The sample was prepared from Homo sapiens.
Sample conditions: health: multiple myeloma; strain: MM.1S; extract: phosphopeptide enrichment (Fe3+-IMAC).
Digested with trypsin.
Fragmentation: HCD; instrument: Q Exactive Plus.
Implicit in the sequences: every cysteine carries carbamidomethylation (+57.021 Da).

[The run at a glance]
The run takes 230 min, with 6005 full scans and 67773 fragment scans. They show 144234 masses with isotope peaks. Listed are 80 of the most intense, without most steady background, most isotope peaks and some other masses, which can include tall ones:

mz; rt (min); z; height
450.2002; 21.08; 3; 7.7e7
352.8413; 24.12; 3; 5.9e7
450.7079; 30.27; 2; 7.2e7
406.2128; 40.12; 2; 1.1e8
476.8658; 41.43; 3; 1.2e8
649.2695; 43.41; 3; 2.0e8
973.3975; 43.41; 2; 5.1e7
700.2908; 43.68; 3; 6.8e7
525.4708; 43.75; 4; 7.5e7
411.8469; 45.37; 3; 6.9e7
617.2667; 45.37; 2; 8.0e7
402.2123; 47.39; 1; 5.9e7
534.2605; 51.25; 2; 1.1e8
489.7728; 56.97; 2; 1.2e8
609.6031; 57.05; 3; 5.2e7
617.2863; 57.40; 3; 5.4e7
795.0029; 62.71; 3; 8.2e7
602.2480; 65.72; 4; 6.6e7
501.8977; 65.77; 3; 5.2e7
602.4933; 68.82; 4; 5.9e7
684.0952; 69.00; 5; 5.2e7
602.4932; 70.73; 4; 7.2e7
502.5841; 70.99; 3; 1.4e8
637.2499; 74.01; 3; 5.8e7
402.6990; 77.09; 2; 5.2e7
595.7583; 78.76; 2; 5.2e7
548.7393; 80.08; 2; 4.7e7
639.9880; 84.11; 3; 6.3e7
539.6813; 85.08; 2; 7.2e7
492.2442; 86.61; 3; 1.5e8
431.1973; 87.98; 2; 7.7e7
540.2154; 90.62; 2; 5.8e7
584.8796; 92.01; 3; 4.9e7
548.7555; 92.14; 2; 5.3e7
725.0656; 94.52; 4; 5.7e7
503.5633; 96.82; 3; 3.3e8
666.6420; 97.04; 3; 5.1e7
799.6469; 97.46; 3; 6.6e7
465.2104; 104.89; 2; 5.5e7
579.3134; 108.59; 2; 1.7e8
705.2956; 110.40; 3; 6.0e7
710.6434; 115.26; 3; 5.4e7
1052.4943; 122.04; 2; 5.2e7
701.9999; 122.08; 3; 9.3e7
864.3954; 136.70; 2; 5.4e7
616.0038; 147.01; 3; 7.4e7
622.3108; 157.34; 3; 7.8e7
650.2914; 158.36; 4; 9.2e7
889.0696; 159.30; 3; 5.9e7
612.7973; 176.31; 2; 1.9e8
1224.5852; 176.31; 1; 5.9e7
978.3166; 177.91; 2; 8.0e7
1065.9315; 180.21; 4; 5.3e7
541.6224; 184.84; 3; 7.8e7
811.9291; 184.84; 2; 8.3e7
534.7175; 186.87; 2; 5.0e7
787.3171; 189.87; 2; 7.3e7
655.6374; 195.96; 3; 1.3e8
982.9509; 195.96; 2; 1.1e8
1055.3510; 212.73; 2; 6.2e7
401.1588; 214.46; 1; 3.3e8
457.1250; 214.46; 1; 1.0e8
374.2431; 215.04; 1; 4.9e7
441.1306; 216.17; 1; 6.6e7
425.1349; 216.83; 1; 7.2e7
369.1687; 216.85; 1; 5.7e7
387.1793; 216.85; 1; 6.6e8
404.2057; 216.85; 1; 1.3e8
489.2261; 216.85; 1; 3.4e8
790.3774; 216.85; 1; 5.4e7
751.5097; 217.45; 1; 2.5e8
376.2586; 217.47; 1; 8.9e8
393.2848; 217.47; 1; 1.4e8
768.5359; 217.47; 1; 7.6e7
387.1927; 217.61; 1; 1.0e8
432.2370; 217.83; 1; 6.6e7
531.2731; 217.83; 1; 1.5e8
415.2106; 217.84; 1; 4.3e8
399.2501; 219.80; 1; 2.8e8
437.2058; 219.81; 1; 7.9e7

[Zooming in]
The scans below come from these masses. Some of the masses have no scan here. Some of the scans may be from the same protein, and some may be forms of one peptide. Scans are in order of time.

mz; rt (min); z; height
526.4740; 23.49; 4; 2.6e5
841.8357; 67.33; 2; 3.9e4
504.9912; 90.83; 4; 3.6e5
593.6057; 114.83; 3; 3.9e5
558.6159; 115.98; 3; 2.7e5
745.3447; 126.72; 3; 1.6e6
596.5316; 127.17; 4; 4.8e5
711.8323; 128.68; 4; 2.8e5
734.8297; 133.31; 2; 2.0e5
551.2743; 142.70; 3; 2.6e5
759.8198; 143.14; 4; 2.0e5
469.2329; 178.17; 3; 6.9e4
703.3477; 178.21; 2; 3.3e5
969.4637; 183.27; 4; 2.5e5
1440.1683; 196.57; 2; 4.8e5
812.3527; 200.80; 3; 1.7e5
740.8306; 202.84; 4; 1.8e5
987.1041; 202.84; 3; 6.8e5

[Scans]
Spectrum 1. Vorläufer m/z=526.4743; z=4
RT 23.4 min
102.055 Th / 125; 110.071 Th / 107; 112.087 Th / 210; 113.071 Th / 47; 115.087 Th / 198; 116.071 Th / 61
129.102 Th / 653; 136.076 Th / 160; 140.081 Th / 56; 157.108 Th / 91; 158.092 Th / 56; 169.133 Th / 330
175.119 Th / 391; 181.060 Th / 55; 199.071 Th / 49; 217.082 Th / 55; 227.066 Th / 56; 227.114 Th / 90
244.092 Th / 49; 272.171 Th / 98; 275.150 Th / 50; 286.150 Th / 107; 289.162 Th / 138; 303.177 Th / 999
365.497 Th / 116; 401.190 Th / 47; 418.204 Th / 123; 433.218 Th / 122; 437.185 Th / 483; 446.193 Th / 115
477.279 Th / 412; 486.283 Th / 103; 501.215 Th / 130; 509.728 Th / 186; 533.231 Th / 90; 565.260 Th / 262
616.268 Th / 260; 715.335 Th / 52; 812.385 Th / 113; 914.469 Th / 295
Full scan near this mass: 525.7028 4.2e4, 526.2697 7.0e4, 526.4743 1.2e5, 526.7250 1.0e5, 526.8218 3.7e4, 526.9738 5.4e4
Matched peaks: 175.119 y1+ +R, 303.177 y2+ +Q, 418.204 y3+ +D, 533.231 y4+ +D, 157.108 y1-H2O+, 158.092 y1-NH3+, 286.150 y2-NH3+, 616.268 y5-CH4SO+, 715.335 y6-CH4SO+, 812.385 y7-CH4SO+, 227.114 b2-NH3+, 437.185 b7-H3PO4++, 501.215 b8-H3PO4++, 565.260 b9-H3PO4++, 102.055 imm. E, 112.087 imm. R-NH3
Peptide call: SRS(+79.97)CREDQKPVM(+15.99)DDQR [toss-up] or S(+79.97)RSCREDQKPVM(+15.99)DDQR [long shot]
Source protein: HLA class II histocompatibility antigen gamma chain (CD74, P04233)

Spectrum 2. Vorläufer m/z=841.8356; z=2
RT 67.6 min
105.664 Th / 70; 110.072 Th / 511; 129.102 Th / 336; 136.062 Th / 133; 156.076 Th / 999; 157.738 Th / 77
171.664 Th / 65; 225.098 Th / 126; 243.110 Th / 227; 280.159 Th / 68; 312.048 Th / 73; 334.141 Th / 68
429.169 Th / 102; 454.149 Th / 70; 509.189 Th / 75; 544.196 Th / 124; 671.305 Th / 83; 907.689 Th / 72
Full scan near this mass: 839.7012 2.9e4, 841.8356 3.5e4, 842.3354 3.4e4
Matched peaks: 129.102 y1-H2O+
Peptide call: KGSDCSSLSES(+79.97)ESTK isolated at M+1 [long shot] or KGSDCSSLS(+79.97)ESESTK isolated at M+1 [long shot] or KGSDCSSLSESES(+79.97)TK isolated at M+1 [long shot] or KGS(+79.97)DCSSLSESESTK isolated at M+1 [long shot]
Source protein: C-myc promoter-binding protein (DENND4A, Q7Z401), if the peptide is right

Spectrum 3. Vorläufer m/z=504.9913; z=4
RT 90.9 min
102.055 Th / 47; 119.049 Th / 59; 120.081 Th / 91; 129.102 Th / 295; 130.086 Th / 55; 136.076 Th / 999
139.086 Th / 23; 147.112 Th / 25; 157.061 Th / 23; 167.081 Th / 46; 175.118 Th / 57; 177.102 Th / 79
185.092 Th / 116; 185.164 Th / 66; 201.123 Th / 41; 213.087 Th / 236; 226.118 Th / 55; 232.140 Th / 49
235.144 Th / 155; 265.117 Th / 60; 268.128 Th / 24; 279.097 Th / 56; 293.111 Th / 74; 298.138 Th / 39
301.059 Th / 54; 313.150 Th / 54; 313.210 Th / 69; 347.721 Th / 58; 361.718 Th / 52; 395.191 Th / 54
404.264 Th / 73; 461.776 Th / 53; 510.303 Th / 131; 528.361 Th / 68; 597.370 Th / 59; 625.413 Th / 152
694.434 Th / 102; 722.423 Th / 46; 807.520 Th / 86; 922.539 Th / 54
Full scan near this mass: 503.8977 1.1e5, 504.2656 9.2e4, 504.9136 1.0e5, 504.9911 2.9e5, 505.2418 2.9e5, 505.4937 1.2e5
Matched peaks: 147.112 y1+ +K, 694.434 y6+, 347.721 y6++, 807.520 y7+ +L, 404.264 y7++, 130.086 y1-NH3+, 102.055 imm. E
Peptide call: AECGTT(+79.97)RPPCLPPKPQK [toss-up] or AECGT(+79.97)TRPPCLPPKPQK [long shot]
Source protein: SLIT-ROBO Rho GTPase-activating protein 3 (SRGAP3, O43295), if the peptide is right

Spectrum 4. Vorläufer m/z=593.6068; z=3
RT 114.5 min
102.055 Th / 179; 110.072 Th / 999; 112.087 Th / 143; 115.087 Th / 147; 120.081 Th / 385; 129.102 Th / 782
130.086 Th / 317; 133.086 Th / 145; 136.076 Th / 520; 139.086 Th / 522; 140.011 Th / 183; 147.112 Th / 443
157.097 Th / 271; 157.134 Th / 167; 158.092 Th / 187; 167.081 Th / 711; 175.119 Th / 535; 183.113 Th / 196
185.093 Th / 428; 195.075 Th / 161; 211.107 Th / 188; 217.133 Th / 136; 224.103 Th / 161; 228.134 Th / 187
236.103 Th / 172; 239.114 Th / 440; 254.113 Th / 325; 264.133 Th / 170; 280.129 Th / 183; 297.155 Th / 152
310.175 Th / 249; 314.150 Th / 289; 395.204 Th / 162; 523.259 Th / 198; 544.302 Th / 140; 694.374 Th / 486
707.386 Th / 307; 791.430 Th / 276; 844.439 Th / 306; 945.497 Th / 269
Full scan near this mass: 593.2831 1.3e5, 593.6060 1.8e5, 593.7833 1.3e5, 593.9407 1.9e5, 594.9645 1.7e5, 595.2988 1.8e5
Matched peaks: 175.119 y1+ +R, 395.204 y3+ +GY, 523.259 y4+ +Q, 707.386 y6+ +LA, 844.439 y7+ +H, 945.497 y8+ +T, 185.093 b2+ +SP, 158.092 y1-NH3+, 167.081 b2-H2O+, 254.113 b3-H3PO4+, 157.097 a2+, 239.114 internal TH, 110.072 imm. H, 112.087 imm. R-NH3, 120.081 imm. F, 136.076 imm. Y
Peptide call: SPS(+79.97)PFTHTHLAQGYR [likely] or S(+79.97)PSPFTHTHLAQGYR [long shot]
Source protein: Breast cancer type 1 susceptibility protein (BRCA1, P38398)

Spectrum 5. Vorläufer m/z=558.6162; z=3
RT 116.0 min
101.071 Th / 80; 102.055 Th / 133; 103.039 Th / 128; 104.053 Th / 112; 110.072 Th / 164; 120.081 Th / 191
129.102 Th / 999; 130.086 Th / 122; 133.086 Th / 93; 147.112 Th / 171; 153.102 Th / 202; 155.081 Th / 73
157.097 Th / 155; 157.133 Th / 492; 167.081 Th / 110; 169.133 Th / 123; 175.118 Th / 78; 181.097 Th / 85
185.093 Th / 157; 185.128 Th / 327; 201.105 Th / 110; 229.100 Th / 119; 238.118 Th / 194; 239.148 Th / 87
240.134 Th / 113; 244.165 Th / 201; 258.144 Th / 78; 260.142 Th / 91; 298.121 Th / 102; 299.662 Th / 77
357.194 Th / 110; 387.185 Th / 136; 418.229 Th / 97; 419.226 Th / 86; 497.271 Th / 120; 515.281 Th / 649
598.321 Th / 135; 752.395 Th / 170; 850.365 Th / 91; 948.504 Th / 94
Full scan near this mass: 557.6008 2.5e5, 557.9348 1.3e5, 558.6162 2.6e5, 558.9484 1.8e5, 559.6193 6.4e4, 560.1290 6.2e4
Matched peaks: 147.112 y1+ +K, 418.229 y4+ +PSS, 515.281 y5+ +P, 258.144 y5++, 850.365 y8+ +PGT(+79.97), 185.128 b2+ +LA, 129.102 y1-H2O+, 130.086 y1-NH3+, 201.105 y4-NH3++, 497.271 y5-H2O+, 598.321 y6-H3PO4+, 299.662 y6-H3PO4++, 752.395 y8-H3PO4+, 948.504 y10-H3PO4+, 157.133 a2+, 244.165 a3+, 155.081 internal PG, 157.097 internal SP-CO, 167.081 internal SP-H2O, 185.093 internal SP, 229.100 internal PM, 260.142 internal MK, 357.194 internal PMK, 104.053 imm. M
Peptide call: LASPMKPVPGT(+79.97)PPSSK [very likely]
Source protein: Mediator of RNA polymerase II transcription subunit 1 (MED1, Q15648)

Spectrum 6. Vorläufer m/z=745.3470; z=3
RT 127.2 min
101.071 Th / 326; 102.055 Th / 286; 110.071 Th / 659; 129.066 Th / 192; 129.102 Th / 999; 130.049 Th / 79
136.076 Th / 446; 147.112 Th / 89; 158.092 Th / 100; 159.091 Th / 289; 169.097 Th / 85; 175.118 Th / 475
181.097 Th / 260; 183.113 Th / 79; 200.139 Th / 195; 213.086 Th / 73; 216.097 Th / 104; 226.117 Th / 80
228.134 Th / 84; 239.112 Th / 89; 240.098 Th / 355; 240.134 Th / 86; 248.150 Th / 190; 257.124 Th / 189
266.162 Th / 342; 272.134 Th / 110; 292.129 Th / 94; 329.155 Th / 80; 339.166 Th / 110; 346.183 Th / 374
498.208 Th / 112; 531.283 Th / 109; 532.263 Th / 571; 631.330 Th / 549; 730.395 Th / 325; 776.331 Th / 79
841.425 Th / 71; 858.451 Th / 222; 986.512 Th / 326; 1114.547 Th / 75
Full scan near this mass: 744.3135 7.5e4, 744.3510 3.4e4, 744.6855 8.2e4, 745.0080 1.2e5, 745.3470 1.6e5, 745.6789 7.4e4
Matched peaks: 175.118 y1+ +R, 346.183 y3+ +GN, 532.263 y4+ +W, 631.330 y5+ +V, 730.395 y6+ +V, 858.451 y7+ +Q, 986.512 y8+ +Q, 266.162 b2+ +HK, 158.092 y1-NH3+, 272.134 y2-NH3+, 329.155 y3-NH3+, 841.425 y7-NH3+, 248.150 b2-H2O+, 200.139 internal NL-CO, 216.097 internal TN, 228.134 internal NL, 257.124 internal QQ, 101.071 imm. Q, 102.055 imm. E, 110.071 imm. H, 159.091 imm. W
Peptide call: HKS(+79.97)DNETNLQQQVVWGNR isolated at M+1 [toss-up] or HKSDNET(+79.97)NLQQQVVWGNR isolated at M+1 [long shot]
Source protein: C-myc promoter-binding protein (DENND4A, Q7Z401)

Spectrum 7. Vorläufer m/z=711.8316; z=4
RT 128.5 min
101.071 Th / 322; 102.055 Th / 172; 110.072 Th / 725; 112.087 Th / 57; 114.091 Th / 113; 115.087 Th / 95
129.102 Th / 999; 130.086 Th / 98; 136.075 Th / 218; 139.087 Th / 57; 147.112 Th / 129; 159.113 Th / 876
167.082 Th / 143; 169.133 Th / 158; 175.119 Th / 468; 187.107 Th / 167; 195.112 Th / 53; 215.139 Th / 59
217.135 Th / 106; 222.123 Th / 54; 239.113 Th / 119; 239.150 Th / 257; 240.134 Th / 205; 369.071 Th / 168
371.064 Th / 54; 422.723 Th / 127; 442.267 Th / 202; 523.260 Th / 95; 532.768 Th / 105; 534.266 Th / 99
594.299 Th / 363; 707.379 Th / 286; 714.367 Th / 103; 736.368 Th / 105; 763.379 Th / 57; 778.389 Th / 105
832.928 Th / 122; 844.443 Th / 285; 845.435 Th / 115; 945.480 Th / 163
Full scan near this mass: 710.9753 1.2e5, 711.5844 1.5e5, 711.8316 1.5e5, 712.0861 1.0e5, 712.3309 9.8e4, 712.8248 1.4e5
Matched peaks: 175.119 y1+ +R, 523.260 y4+ +QGY, 594.299 y5+ +A, 707.379 y6+ +L, 844.443 y7+ +H, 422.723 y7++, 945.480 y8+ +T, 714.367 y12++, 187.107 b2+ +SV, 532.768 y9-H2O++, 159.113 a2+, 239.113 internal TH, 101.071 imm. Q, 102.055 imm. E, 110.072 imm. H, 112.087 imm. R-NH3, 136.075 imm. Y
Peptide call: SVQKGELSRS(+79.97)PS(+79.97)PFTHTHLAQGYR isolated at M+1 [toss-up] or SVQKGELS(+79.97)RSPS(+79.97)PFTHTHLAQGYR isolated at M+1 [long shot] or SVQKGELS(+79.97)RS(+79.97)PSPFTHTHLAQGYR isolated at M+1 [long shot]
Source protein: Breast cancer type 1 susceptibility protein (BRCA1, P38398), if the peptide is right

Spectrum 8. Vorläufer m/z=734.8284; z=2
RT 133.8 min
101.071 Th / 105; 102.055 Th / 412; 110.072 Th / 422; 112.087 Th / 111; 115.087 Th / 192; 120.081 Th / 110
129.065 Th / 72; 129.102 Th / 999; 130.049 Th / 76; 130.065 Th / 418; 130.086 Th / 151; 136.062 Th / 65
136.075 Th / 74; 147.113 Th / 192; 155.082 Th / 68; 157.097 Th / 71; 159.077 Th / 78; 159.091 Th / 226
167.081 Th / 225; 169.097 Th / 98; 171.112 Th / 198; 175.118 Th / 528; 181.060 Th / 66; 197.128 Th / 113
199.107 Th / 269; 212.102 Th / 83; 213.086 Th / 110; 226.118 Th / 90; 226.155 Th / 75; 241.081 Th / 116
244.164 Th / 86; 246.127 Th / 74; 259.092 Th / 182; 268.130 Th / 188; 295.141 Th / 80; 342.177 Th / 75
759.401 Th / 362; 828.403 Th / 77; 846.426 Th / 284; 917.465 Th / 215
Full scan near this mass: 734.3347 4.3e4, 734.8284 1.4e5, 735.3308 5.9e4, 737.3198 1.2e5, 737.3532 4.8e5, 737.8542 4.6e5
Matched peaks: 175.118 y1+ +R, 759.401 y7+, 846.426 y8+ +S, 917.465 y9+ +A, 199.107 b2+ +TP, 342.177 y3-NH3+, 268.130 b3-H3PO4+, 171.112 a2+, 112.087 imm. R-NH3, 159.091 imm. W
Peptide call: TPS(+79.97)WASPTTTPSR [very likely]
Source protein: Uncharacterized protein DKFZp434B061 (Q9UF83)

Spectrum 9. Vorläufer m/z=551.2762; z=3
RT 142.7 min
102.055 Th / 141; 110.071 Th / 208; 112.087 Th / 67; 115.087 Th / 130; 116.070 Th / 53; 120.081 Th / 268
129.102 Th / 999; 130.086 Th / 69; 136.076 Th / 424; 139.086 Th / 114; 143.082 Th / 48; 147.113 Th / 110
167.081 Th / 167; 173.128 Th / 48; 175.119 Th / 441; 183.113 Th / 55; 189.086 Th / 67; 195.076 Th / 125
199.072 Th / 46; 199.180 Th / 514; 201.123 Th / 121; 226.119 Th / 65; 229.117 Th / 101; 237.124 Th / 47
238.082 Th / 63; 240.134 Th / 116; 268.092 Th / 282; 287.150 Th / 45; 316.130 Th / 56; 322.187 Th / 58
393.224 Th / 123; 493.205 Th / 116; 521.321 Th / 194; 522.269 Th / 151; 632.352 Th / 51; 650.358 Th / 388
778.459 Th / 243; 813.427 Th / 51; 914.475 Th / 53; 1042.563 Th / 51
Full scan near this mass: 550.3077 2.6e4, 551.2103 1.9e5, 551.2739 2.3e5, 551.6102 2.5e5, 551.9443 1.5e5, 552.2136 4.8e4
Matched peaks: 147.113 y1+ +K, 521.321 y4+ +AFR, 650.358 y5+ +E, 778.459 y6+ +K, 1042.563 y8+ +TY, 129.102 y1-H2O+, 130.086 y1-NH3+, 632.352 y5-H2O+, 199.180 a2+, 102.055 imm. E, 112.087 imm. R-NH3, 120.081 imm. F, 136.076 imm. Y
Peptide call: LLDT(+79.97)STYKEAFRK [toss-up] or LLDTS(+79.97)TYKEAFRK [toss-up]
Source protein: Phosphomevalonate kinase (PMVK, Q15126)

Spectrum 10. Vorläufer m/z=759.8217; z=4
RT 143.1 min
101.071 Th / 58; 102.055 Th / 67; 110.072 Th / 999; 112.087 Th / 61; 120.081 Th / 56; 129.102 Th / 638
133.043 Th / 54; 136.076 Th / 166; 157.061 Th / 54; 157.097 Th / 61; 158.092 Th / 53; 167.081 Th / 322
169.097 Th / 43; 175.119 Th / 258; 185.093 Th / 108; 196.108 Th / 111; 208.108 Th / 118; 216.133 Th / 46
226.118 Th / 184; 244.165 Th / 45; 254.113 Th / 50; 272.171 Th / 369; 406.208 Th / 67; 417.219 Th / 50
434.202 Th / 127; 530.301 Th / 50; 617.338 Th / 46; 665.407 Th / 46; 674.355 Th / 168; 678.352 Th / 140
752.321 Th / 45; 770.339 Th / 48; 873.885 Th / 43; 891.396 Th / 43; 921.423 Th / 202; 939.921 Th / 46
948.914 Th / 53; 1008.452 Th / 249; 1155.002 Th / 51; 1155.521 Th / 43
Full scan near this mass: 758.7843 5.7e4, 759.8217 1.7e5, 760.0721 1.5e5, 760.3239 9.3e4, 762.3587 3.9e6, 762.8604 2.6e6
Matched peaks: 175.119 y1+ +R, 417.219 y3+ +QN, 530.301 y4+ +L, 617.338 y5+ +S, 674.355 y6+ +G, 921.423 y8+ +CS, 1008.452 y9+ +S, 891.396 y14++, 948.914 y15++ +D, 1155.002 y19++, 770.339 y19+++, 158.092 y1-NH3+, 939.921 y15-H2O++, 157.061 b2-H3PO4+, 254.113 b3-H3PO4+, 157.097 internal PS-CO, 167.081 internal PS-H2O, 185.093 internal PS, 216.133 internal SK, 101.071 imm. Q, 110.072 imm. H, 112.087 imm. R-NH3, 133.043 imm. C(cam), 136.076 imm. Y
Peptide call: SS(+79.97)PSKCPSLDDRWYMHSCSGSLQNR isolated at M+1 [likely] or S(+79.97)SPSKCPSLDDRWYMHSCSGSLQNR isolated at M+1 [long shot]
Source protein: Breast cancer type 1 susceptibility protein (BRCA1, P38398)

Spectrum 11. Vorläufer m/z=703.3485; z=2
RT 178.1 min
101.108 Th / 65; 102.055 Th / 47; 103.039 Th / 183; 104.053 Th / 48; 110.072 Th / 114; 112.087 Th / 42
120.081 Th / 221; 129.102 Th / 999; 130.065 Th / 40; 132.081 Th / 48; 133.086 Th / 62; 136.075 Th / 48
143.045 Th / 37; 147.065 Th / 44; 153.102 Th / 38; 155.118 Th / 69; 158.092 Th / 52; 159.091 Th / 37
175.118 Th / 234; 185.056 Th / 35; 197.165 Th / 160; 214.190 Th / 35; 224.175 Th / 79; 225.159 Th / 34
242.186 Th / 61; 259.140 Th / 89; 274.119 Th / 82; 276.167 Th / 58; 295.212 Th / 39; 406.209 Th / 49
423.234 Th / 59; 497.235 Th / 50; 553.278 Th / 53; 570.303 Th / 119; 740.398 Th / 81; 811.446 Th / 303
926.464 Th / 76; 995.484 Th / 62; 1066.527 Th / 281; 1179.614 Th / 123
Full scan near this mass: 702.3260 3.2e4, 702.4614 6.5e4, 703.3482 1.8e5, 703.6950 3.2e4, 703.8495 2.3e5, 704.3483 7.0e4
Matched peaks: 175.118 y1+ +R, 276.167 y2+ +T, 423.234 y3+ +F, 570.303 y4+ +F, 740.398 y6+ +GI, 811.446 y7+ +A, 926.464 y8+ +D, 242.186 b2+ +KL, 158.092 y1-NH3+, 259.140 y2-NH3+, 406.209 y3-NH3+, 553.278 y4-NH3+, 995.484 y9-H3PO4+, 1066.527 y10-H3PO4+, 1179.614 y11-H3PO4+, 224.175 b2-H2O+, 225.159 b2-NH3+, 295.212 b3-H2O+, 101.108 a1+, 214.190 a2+, 112.087 imm. R-NH3, 120.081 imm. F
Peptide call: KLAS(+79.97)DAGIFFTR [near certain]
Source protein: Endophilin-B2 (SH3GLB2, Q9NR46)

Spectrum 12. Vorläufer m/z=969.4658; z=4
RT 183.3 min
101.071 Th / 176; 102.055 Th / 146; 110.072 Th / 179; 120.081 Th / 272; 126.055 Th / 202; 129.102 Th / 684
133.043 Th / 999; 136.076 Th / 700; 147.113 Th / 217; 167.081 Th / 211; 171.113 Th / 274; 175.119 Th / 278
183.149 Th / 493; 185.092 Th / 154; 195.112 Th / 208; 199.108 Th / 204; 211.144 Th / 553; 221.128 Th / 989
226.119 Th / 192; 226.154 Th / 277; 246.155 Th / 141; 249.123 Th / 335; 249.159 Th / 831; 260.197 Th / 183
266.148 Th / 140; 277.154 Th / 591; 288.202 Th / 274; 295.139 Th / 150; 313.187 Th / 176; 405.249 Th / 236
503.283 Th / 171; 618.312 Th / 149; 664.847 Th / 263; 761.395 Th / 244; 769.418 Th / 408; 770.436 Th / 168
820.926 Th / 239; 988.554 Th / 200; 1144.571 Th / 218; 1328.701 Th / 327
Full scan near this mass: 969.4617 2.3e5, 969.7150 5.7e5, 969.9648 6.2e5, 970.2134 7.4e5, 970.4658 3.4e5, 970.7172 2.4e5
Matched peaks: 147.113 y1+ +K, 260.197 y2+ +L, 503.283 y4+ +NE, 618.312 y5+ +D, 249.123 b2+ +TF, 129.102 y1-H2O+, 221.128 a2+, 102.055 imm. E, 120.081 imm. F, 133.043 imm. C(cam)
Peptide call: TFCPPPLPKPSSTTPTPLVSETGGNS(+79.97)PSDKVDNELK [long shot] or TFCPPPLPKPSSTT(+79.97)PTPLVSETGGNSPSDKVDNELK [long shot] or TFCPPPLPKPSSTTPT(+79.97)PLVSETGGNSPSDKVDNELK [long shot]
Source protein: Glutamine and serine-rich protein 1 (QSER1, Q2KHR3), if the peptide is right

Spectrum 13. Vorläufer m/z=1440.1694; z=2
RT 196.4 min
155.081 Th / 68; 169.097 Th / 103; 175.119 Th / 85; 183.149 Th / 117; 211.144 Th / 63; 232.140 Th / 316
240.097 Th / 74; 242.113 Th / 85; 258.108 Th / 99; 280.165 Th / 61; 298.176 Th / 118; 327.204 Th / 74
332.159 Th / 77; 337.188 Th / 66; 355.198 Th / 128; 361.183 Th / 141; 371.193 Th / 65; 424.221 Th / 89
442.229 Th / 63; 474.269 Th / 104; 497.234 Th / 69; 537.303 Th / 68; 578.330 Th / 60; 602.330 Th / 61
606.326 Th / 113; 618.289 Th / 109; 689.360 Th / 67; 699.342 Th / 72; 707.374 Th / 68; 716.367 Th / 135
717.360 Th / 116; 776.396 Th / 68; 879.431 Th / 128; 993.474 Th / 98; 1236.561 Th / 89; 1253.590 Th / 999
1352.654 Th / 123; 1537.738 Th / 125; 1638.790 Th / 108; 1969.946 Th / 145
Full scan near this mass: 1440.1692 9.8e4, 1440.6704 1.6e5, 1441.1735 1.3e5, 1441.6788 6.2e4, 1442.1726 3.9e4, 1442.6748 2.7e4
Matched peaks: 175.119 y1+ +R, 232.140 y2+ +G, 361.183 y3+ +E, 474.269 y4+ +L, 602.330 y5+ +Q, 716.367 y6+ +N, 879.431 y7+ +Y, 993.474 y8+ +N, 1253.590 y10+ +PY, 1352.654 y11+ +V, 1537.738 y13+ +GQ, 1638.790 y14+ +T, 1969.946 y17+ +PAY, 699.342 y6-NH3+, 1236.561 y10-NH3+, 258.108 b3-H2O+, 371.193 b4-H2O+, 155.081 internal GP, 169.097 internal PA, 183.149 internal PL-CO, 211.144 internal PL, 242.113 internal SGP, 332.159 internal PAY, 355.198 internal ISGP, 618.289 internal PAYTGQ
Peptide call: TSSISGPLS(+79.97)PAYTGQVPYNYNQLEGR [toss-up] or TSS(+79.97)ISGPLSPAYTGQVPYNYNQLEGR [long shot] or TSSIS(+79.97)GPLSPAYTGQVPYNYNQLEGR [long shot] or TS(+79.97)SISGPLSPAYTGQVPYNYNQLEGR [long shot]
Source protein: Isoform 2 of Spectrin beta chain, non-erythrocytic 1 (SPTBN1, Q01082-3)

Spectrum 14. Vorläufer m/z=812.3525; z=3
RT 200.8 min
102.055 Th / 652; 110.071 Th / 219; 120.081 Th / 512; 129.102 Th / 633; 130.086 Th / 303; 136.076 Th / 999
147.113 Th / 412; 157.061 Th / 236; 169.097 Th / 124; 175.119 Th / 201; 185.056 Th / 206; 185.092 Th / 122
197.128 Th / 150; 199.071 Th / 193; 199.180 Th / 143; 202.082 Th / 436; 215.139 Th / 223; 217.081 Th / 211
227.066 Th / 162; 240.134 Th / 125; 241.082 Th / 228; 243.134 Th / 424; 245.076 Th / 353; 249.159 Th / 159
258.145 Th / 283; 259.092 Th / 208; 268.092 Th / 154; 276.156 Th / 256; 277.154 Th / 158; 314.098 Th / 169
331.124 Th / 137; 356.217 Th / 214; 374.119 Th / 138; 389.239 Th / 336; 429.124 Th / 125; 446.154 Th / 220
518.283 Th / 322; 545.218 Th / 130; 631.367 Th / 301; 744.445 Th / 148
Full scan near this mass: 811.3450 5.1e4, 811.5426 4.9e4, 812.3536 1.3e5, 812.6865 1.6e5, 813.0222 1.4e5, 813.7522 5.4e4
Matched peaks: 147.113 y1+ +K, 276.156 y2+ +E, 389.239 y3+ +L, 518.283 y4+ +E, 631.367 y5+ +I, 744.445 y6+ +L, 202.082 b2+ +SN, 331.124 b3+ +E, 446.154 b4+ +D, 545.218 b5+ +V, 129.102 y1-H2O+, 130.086 y1-NH3+, 258.145 y2-H2O+, 185.056 b2-NH3+, 314.098 b3-NH3+, 429.124 b4-NH3+, 215.139 internal EL-CO, 217.081 internal ED-CO, 227.066 internal ED-H2O, 241.082 internal EE-H2O, 243.134 internal EL, 245.076 internal ED, 249.159 internal YL-CO, 259.092 internal EE, 277.154 internal YL, 356.217 internal LIE, 374.119 internal DEE, 102.055 imm. E, 136.076 imm. Y
Peptide call: SNEDVNSS(+79.97)ELDEEYLIELEK [toss-up] or SNEDVNS(+79.97)SELDEEYLIELEK [long shot] or SNEDVNSSELDEEY(+79.97)LIELEK [long shot]
Source protein: Tetratricopeptide repeat protein 1 (TTC1, Q99614)

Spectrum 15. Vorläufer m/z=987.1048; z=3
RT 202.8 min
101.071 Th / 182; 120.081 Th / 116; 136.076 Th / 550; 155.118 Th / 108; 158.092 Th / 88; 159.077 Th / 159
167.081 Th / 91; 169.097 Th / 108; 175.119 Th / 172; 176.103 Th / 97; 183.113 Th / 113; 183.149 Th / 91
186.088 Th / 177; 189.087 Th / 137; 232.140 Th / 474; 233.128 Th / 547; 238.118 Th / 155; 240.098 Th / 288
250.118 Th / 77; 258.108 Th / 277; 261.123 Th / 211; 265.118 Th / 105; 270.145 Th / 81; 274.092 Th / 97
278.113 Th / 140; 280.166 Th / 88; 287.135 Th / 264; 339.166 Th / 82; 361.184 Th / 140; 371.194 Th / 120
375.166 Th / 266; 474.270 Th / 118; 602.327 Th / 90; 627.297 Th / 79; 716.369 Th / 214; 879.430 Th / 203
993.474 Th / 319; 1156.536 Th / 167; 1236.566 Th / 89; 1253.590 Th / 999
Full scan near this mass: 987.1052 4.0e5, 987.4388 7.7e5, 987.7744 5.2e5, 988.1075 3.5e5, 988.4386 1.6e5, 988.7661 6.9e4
Matched peaks: 175.119 y1+ +R, 232.140 y2+ +G, 361.184 y3+ +E, 474.270 y4+ +L, 602.327 y5+ +Q, 716.369 y6+ +N, 879.430 y7+ +Y, 993.474 y8+ +N, 1156.536 y9+ +Y, 1253.590 y10+ +P, 627.297 y10++, 189.087 b2+ +TS, 158.092 y1-NH3+, 1236.566 y10-NH3+, 258.108 b3-H3PO4+, 371.194 b4-H3PO4+, 159.077 internal TG, 169.097 internal PA, 186.088 internal GQ, 233.128 internal PY-CO, 250.118 internal YN-CO, 261.123 internal PY, 265.118 internal YT, 278.113 internal YN, 287.135 internal TGQ, 375.166 internal PYN, 101.071 imm. Q, 136.076 imm. Y
Peptide call: TSS(+79.97)ISGPLS(+79.97)PAYTGQVPYNYNQLEGR [long shot] or TSSISGPLS(+79.97)PAYT(+79.97)GQVPYNYNQLEGR [long shot] or TSSIS(+79.97)GPLS(+79.97)PAYTGQVPYNYNQLEGR [long shot] or TSSISGPLS(+79.97)PAY(+79.97)TGQVPYNYNQLEGR [long shot]
Source protein: Isoform 2 of Spectrin beta chain, non-erythrocytic 1 (SPTBN1, Q01082-3), if the peptide is right

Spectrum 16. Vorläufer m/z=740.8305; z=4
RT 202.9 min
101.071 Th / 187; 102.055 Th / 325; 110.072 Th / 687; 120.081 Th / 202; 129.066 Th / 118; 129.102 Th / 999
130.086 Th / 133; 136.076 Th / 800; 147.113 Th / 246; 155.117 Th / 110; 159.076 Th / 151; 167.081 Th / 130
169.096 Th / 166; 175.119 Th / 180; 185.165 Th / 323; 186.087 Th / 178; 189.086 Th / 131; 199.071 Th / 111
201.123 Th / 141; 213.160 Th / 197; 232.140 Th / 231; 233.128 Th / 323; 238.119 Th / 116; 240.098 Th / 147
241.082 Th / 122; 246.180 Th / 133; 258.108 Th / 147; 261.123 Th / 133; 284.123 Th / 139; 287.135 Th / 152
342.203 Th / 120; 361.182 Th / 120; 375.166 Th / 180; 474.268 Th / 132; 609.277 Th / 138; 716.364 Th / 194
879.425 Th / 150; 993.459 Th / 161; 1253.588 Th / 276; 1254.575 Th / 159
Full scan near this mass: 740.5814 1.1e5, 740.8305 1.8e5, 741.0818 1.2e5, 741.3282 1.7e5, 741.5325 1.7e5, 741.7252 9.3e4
Matched peaks: 175.119 y1+ +R, 232.140 y2+ +G, 361.182 y3+ +E, 474.268 y4+ +L, 716.364 y6+ +NQ, 879.425 y7+ +Y, 993.459 y8+ +N, 1253.588 y10+ +PY, 189.086 b2+ +TS, 258.108 b3-H3PO4+, 287.135 internal TGQ, 375.166 internal PYN, 101.071 imm. Q, 102.055 imm. E, 136.076 imm. Y
Peptide call: TSS(+79.97)ISGPLS(+79.97)PAYTGQVPYNYNQLEGR isolated at M+1 [long shot] or TSSIS(+79.97)GPLS(+79.97)PAYTGQVPYNYNQLEGR isolated at M+1 [long shot] or TSSISGPLS(+79.97)PAYT(+79.97)GQVPYNYNQLEGR isolated at M+1 [long shot] or TSSISGPLS(+79.97)PAY(+79.97)TGQVPYNYNQLEGR isolated at M+1 [long shot]
Source protein: Isoform 2 of Spectrin beta chain, non-erythrocytic 1 (SPTBN1, Q01082-3), if the peptide is right

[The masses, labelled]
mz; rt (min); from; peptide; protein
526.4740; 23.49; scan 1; SRS(+79.97)CREDQKPVM(+15.99)DDQR (site uncertain); CD74
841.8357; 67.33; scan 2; KGSDCSSLSES(+79.97)ESTK isolated at M+1 (only a guess); DENND4A, if the peptide is right
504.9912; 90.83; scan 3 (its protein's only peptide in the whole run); AECGTT(+79.97)RPPCLPPKPQK (only a guess); SRGAP3, if the peptide is right (rests on one peptide)
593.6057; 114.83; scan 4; SPS(+79.97)PFTHTHLAQGYR (site uncertain); BRCA1
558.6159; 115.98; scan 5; LASPMKPVPGT(+79.97)PPSSK; MED1
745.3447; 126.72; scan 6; HKS(+79.97)DNETNLQQQVVWGNR isolated at M+1 (site uncertain); DENND4A
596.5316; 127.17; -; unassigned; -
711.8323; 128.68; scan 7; SVQKGELSRS(+79.97)PS(+79.97)PFTHTHLAQGYR isolated at M+1 (uncertain); BRCA1, if the peptide is right
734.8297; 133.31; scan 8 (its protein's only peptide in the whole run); TPS(+79.97)WASPTTTPSR; Uncharacterized protein DKFZp434B061 (Q9UF83) (rests on one peptide)
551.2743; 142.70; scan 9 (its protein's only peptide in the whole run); LLDT(+79.97)STYKEAFRK (site uncertain); PMVK (rests on one peptide)
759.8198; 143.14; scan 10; SS(+79.97)PSKCPSLDDRWYMHSCSGSLQNR isolated at M+1 (site uncertain); BRCA1
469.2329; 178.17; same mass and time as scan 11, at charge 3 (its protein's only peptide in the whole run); KLAS(+79.97)DAGIFFTR; SH3GLB2 (rests on one peptide)
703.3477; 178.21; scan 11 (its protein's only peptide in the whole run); KLAS(+79.97)DAGIFFTR; SH3GLB2 (rests on one peptide)
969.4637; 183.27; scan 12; TFCPPPLPKPSSTTPTPLVSETGGNS(+79.97)PSDKVDNELK (only a guess); QSER1, if the peptide is right
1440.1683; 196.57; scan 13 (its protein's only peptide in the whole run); TSSISGPLS(+79.97)PAYTGQVPYNYNQLEGR (site uncertain); SPTBN1 (rests on one peptide)
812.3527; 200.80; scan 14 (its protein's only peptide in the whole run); SNEDVNSS(+79.97)ELDEEYLIELEK (site uncertain); TTC1 (rests on one peptide)
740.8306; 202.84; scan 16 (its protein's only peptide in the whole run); TSS(+79.97)ISGPLS(+79.97)PAYTGQVPYNYNQLEGR isolated at M+1 (only a guess); SPTBN1, if the peptide is right (rests on one peptide)
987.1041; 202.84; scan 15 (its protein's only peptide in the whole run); TSS(+79.97)ISGPLS(+79.97)PAYTGQVPYNYNQLEGR (only a guess); SPTBN1, if the peptide is right (rests on one peptide)

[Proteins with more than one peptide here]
- Scans 4 and 10: 2 peptides of Breast cancer type 1 susceptibility protein (BRCA1, P38398). These scans cover residues 1189-1203 and 1496-1520 of its 1863 residues. Scan 7 may belong here too.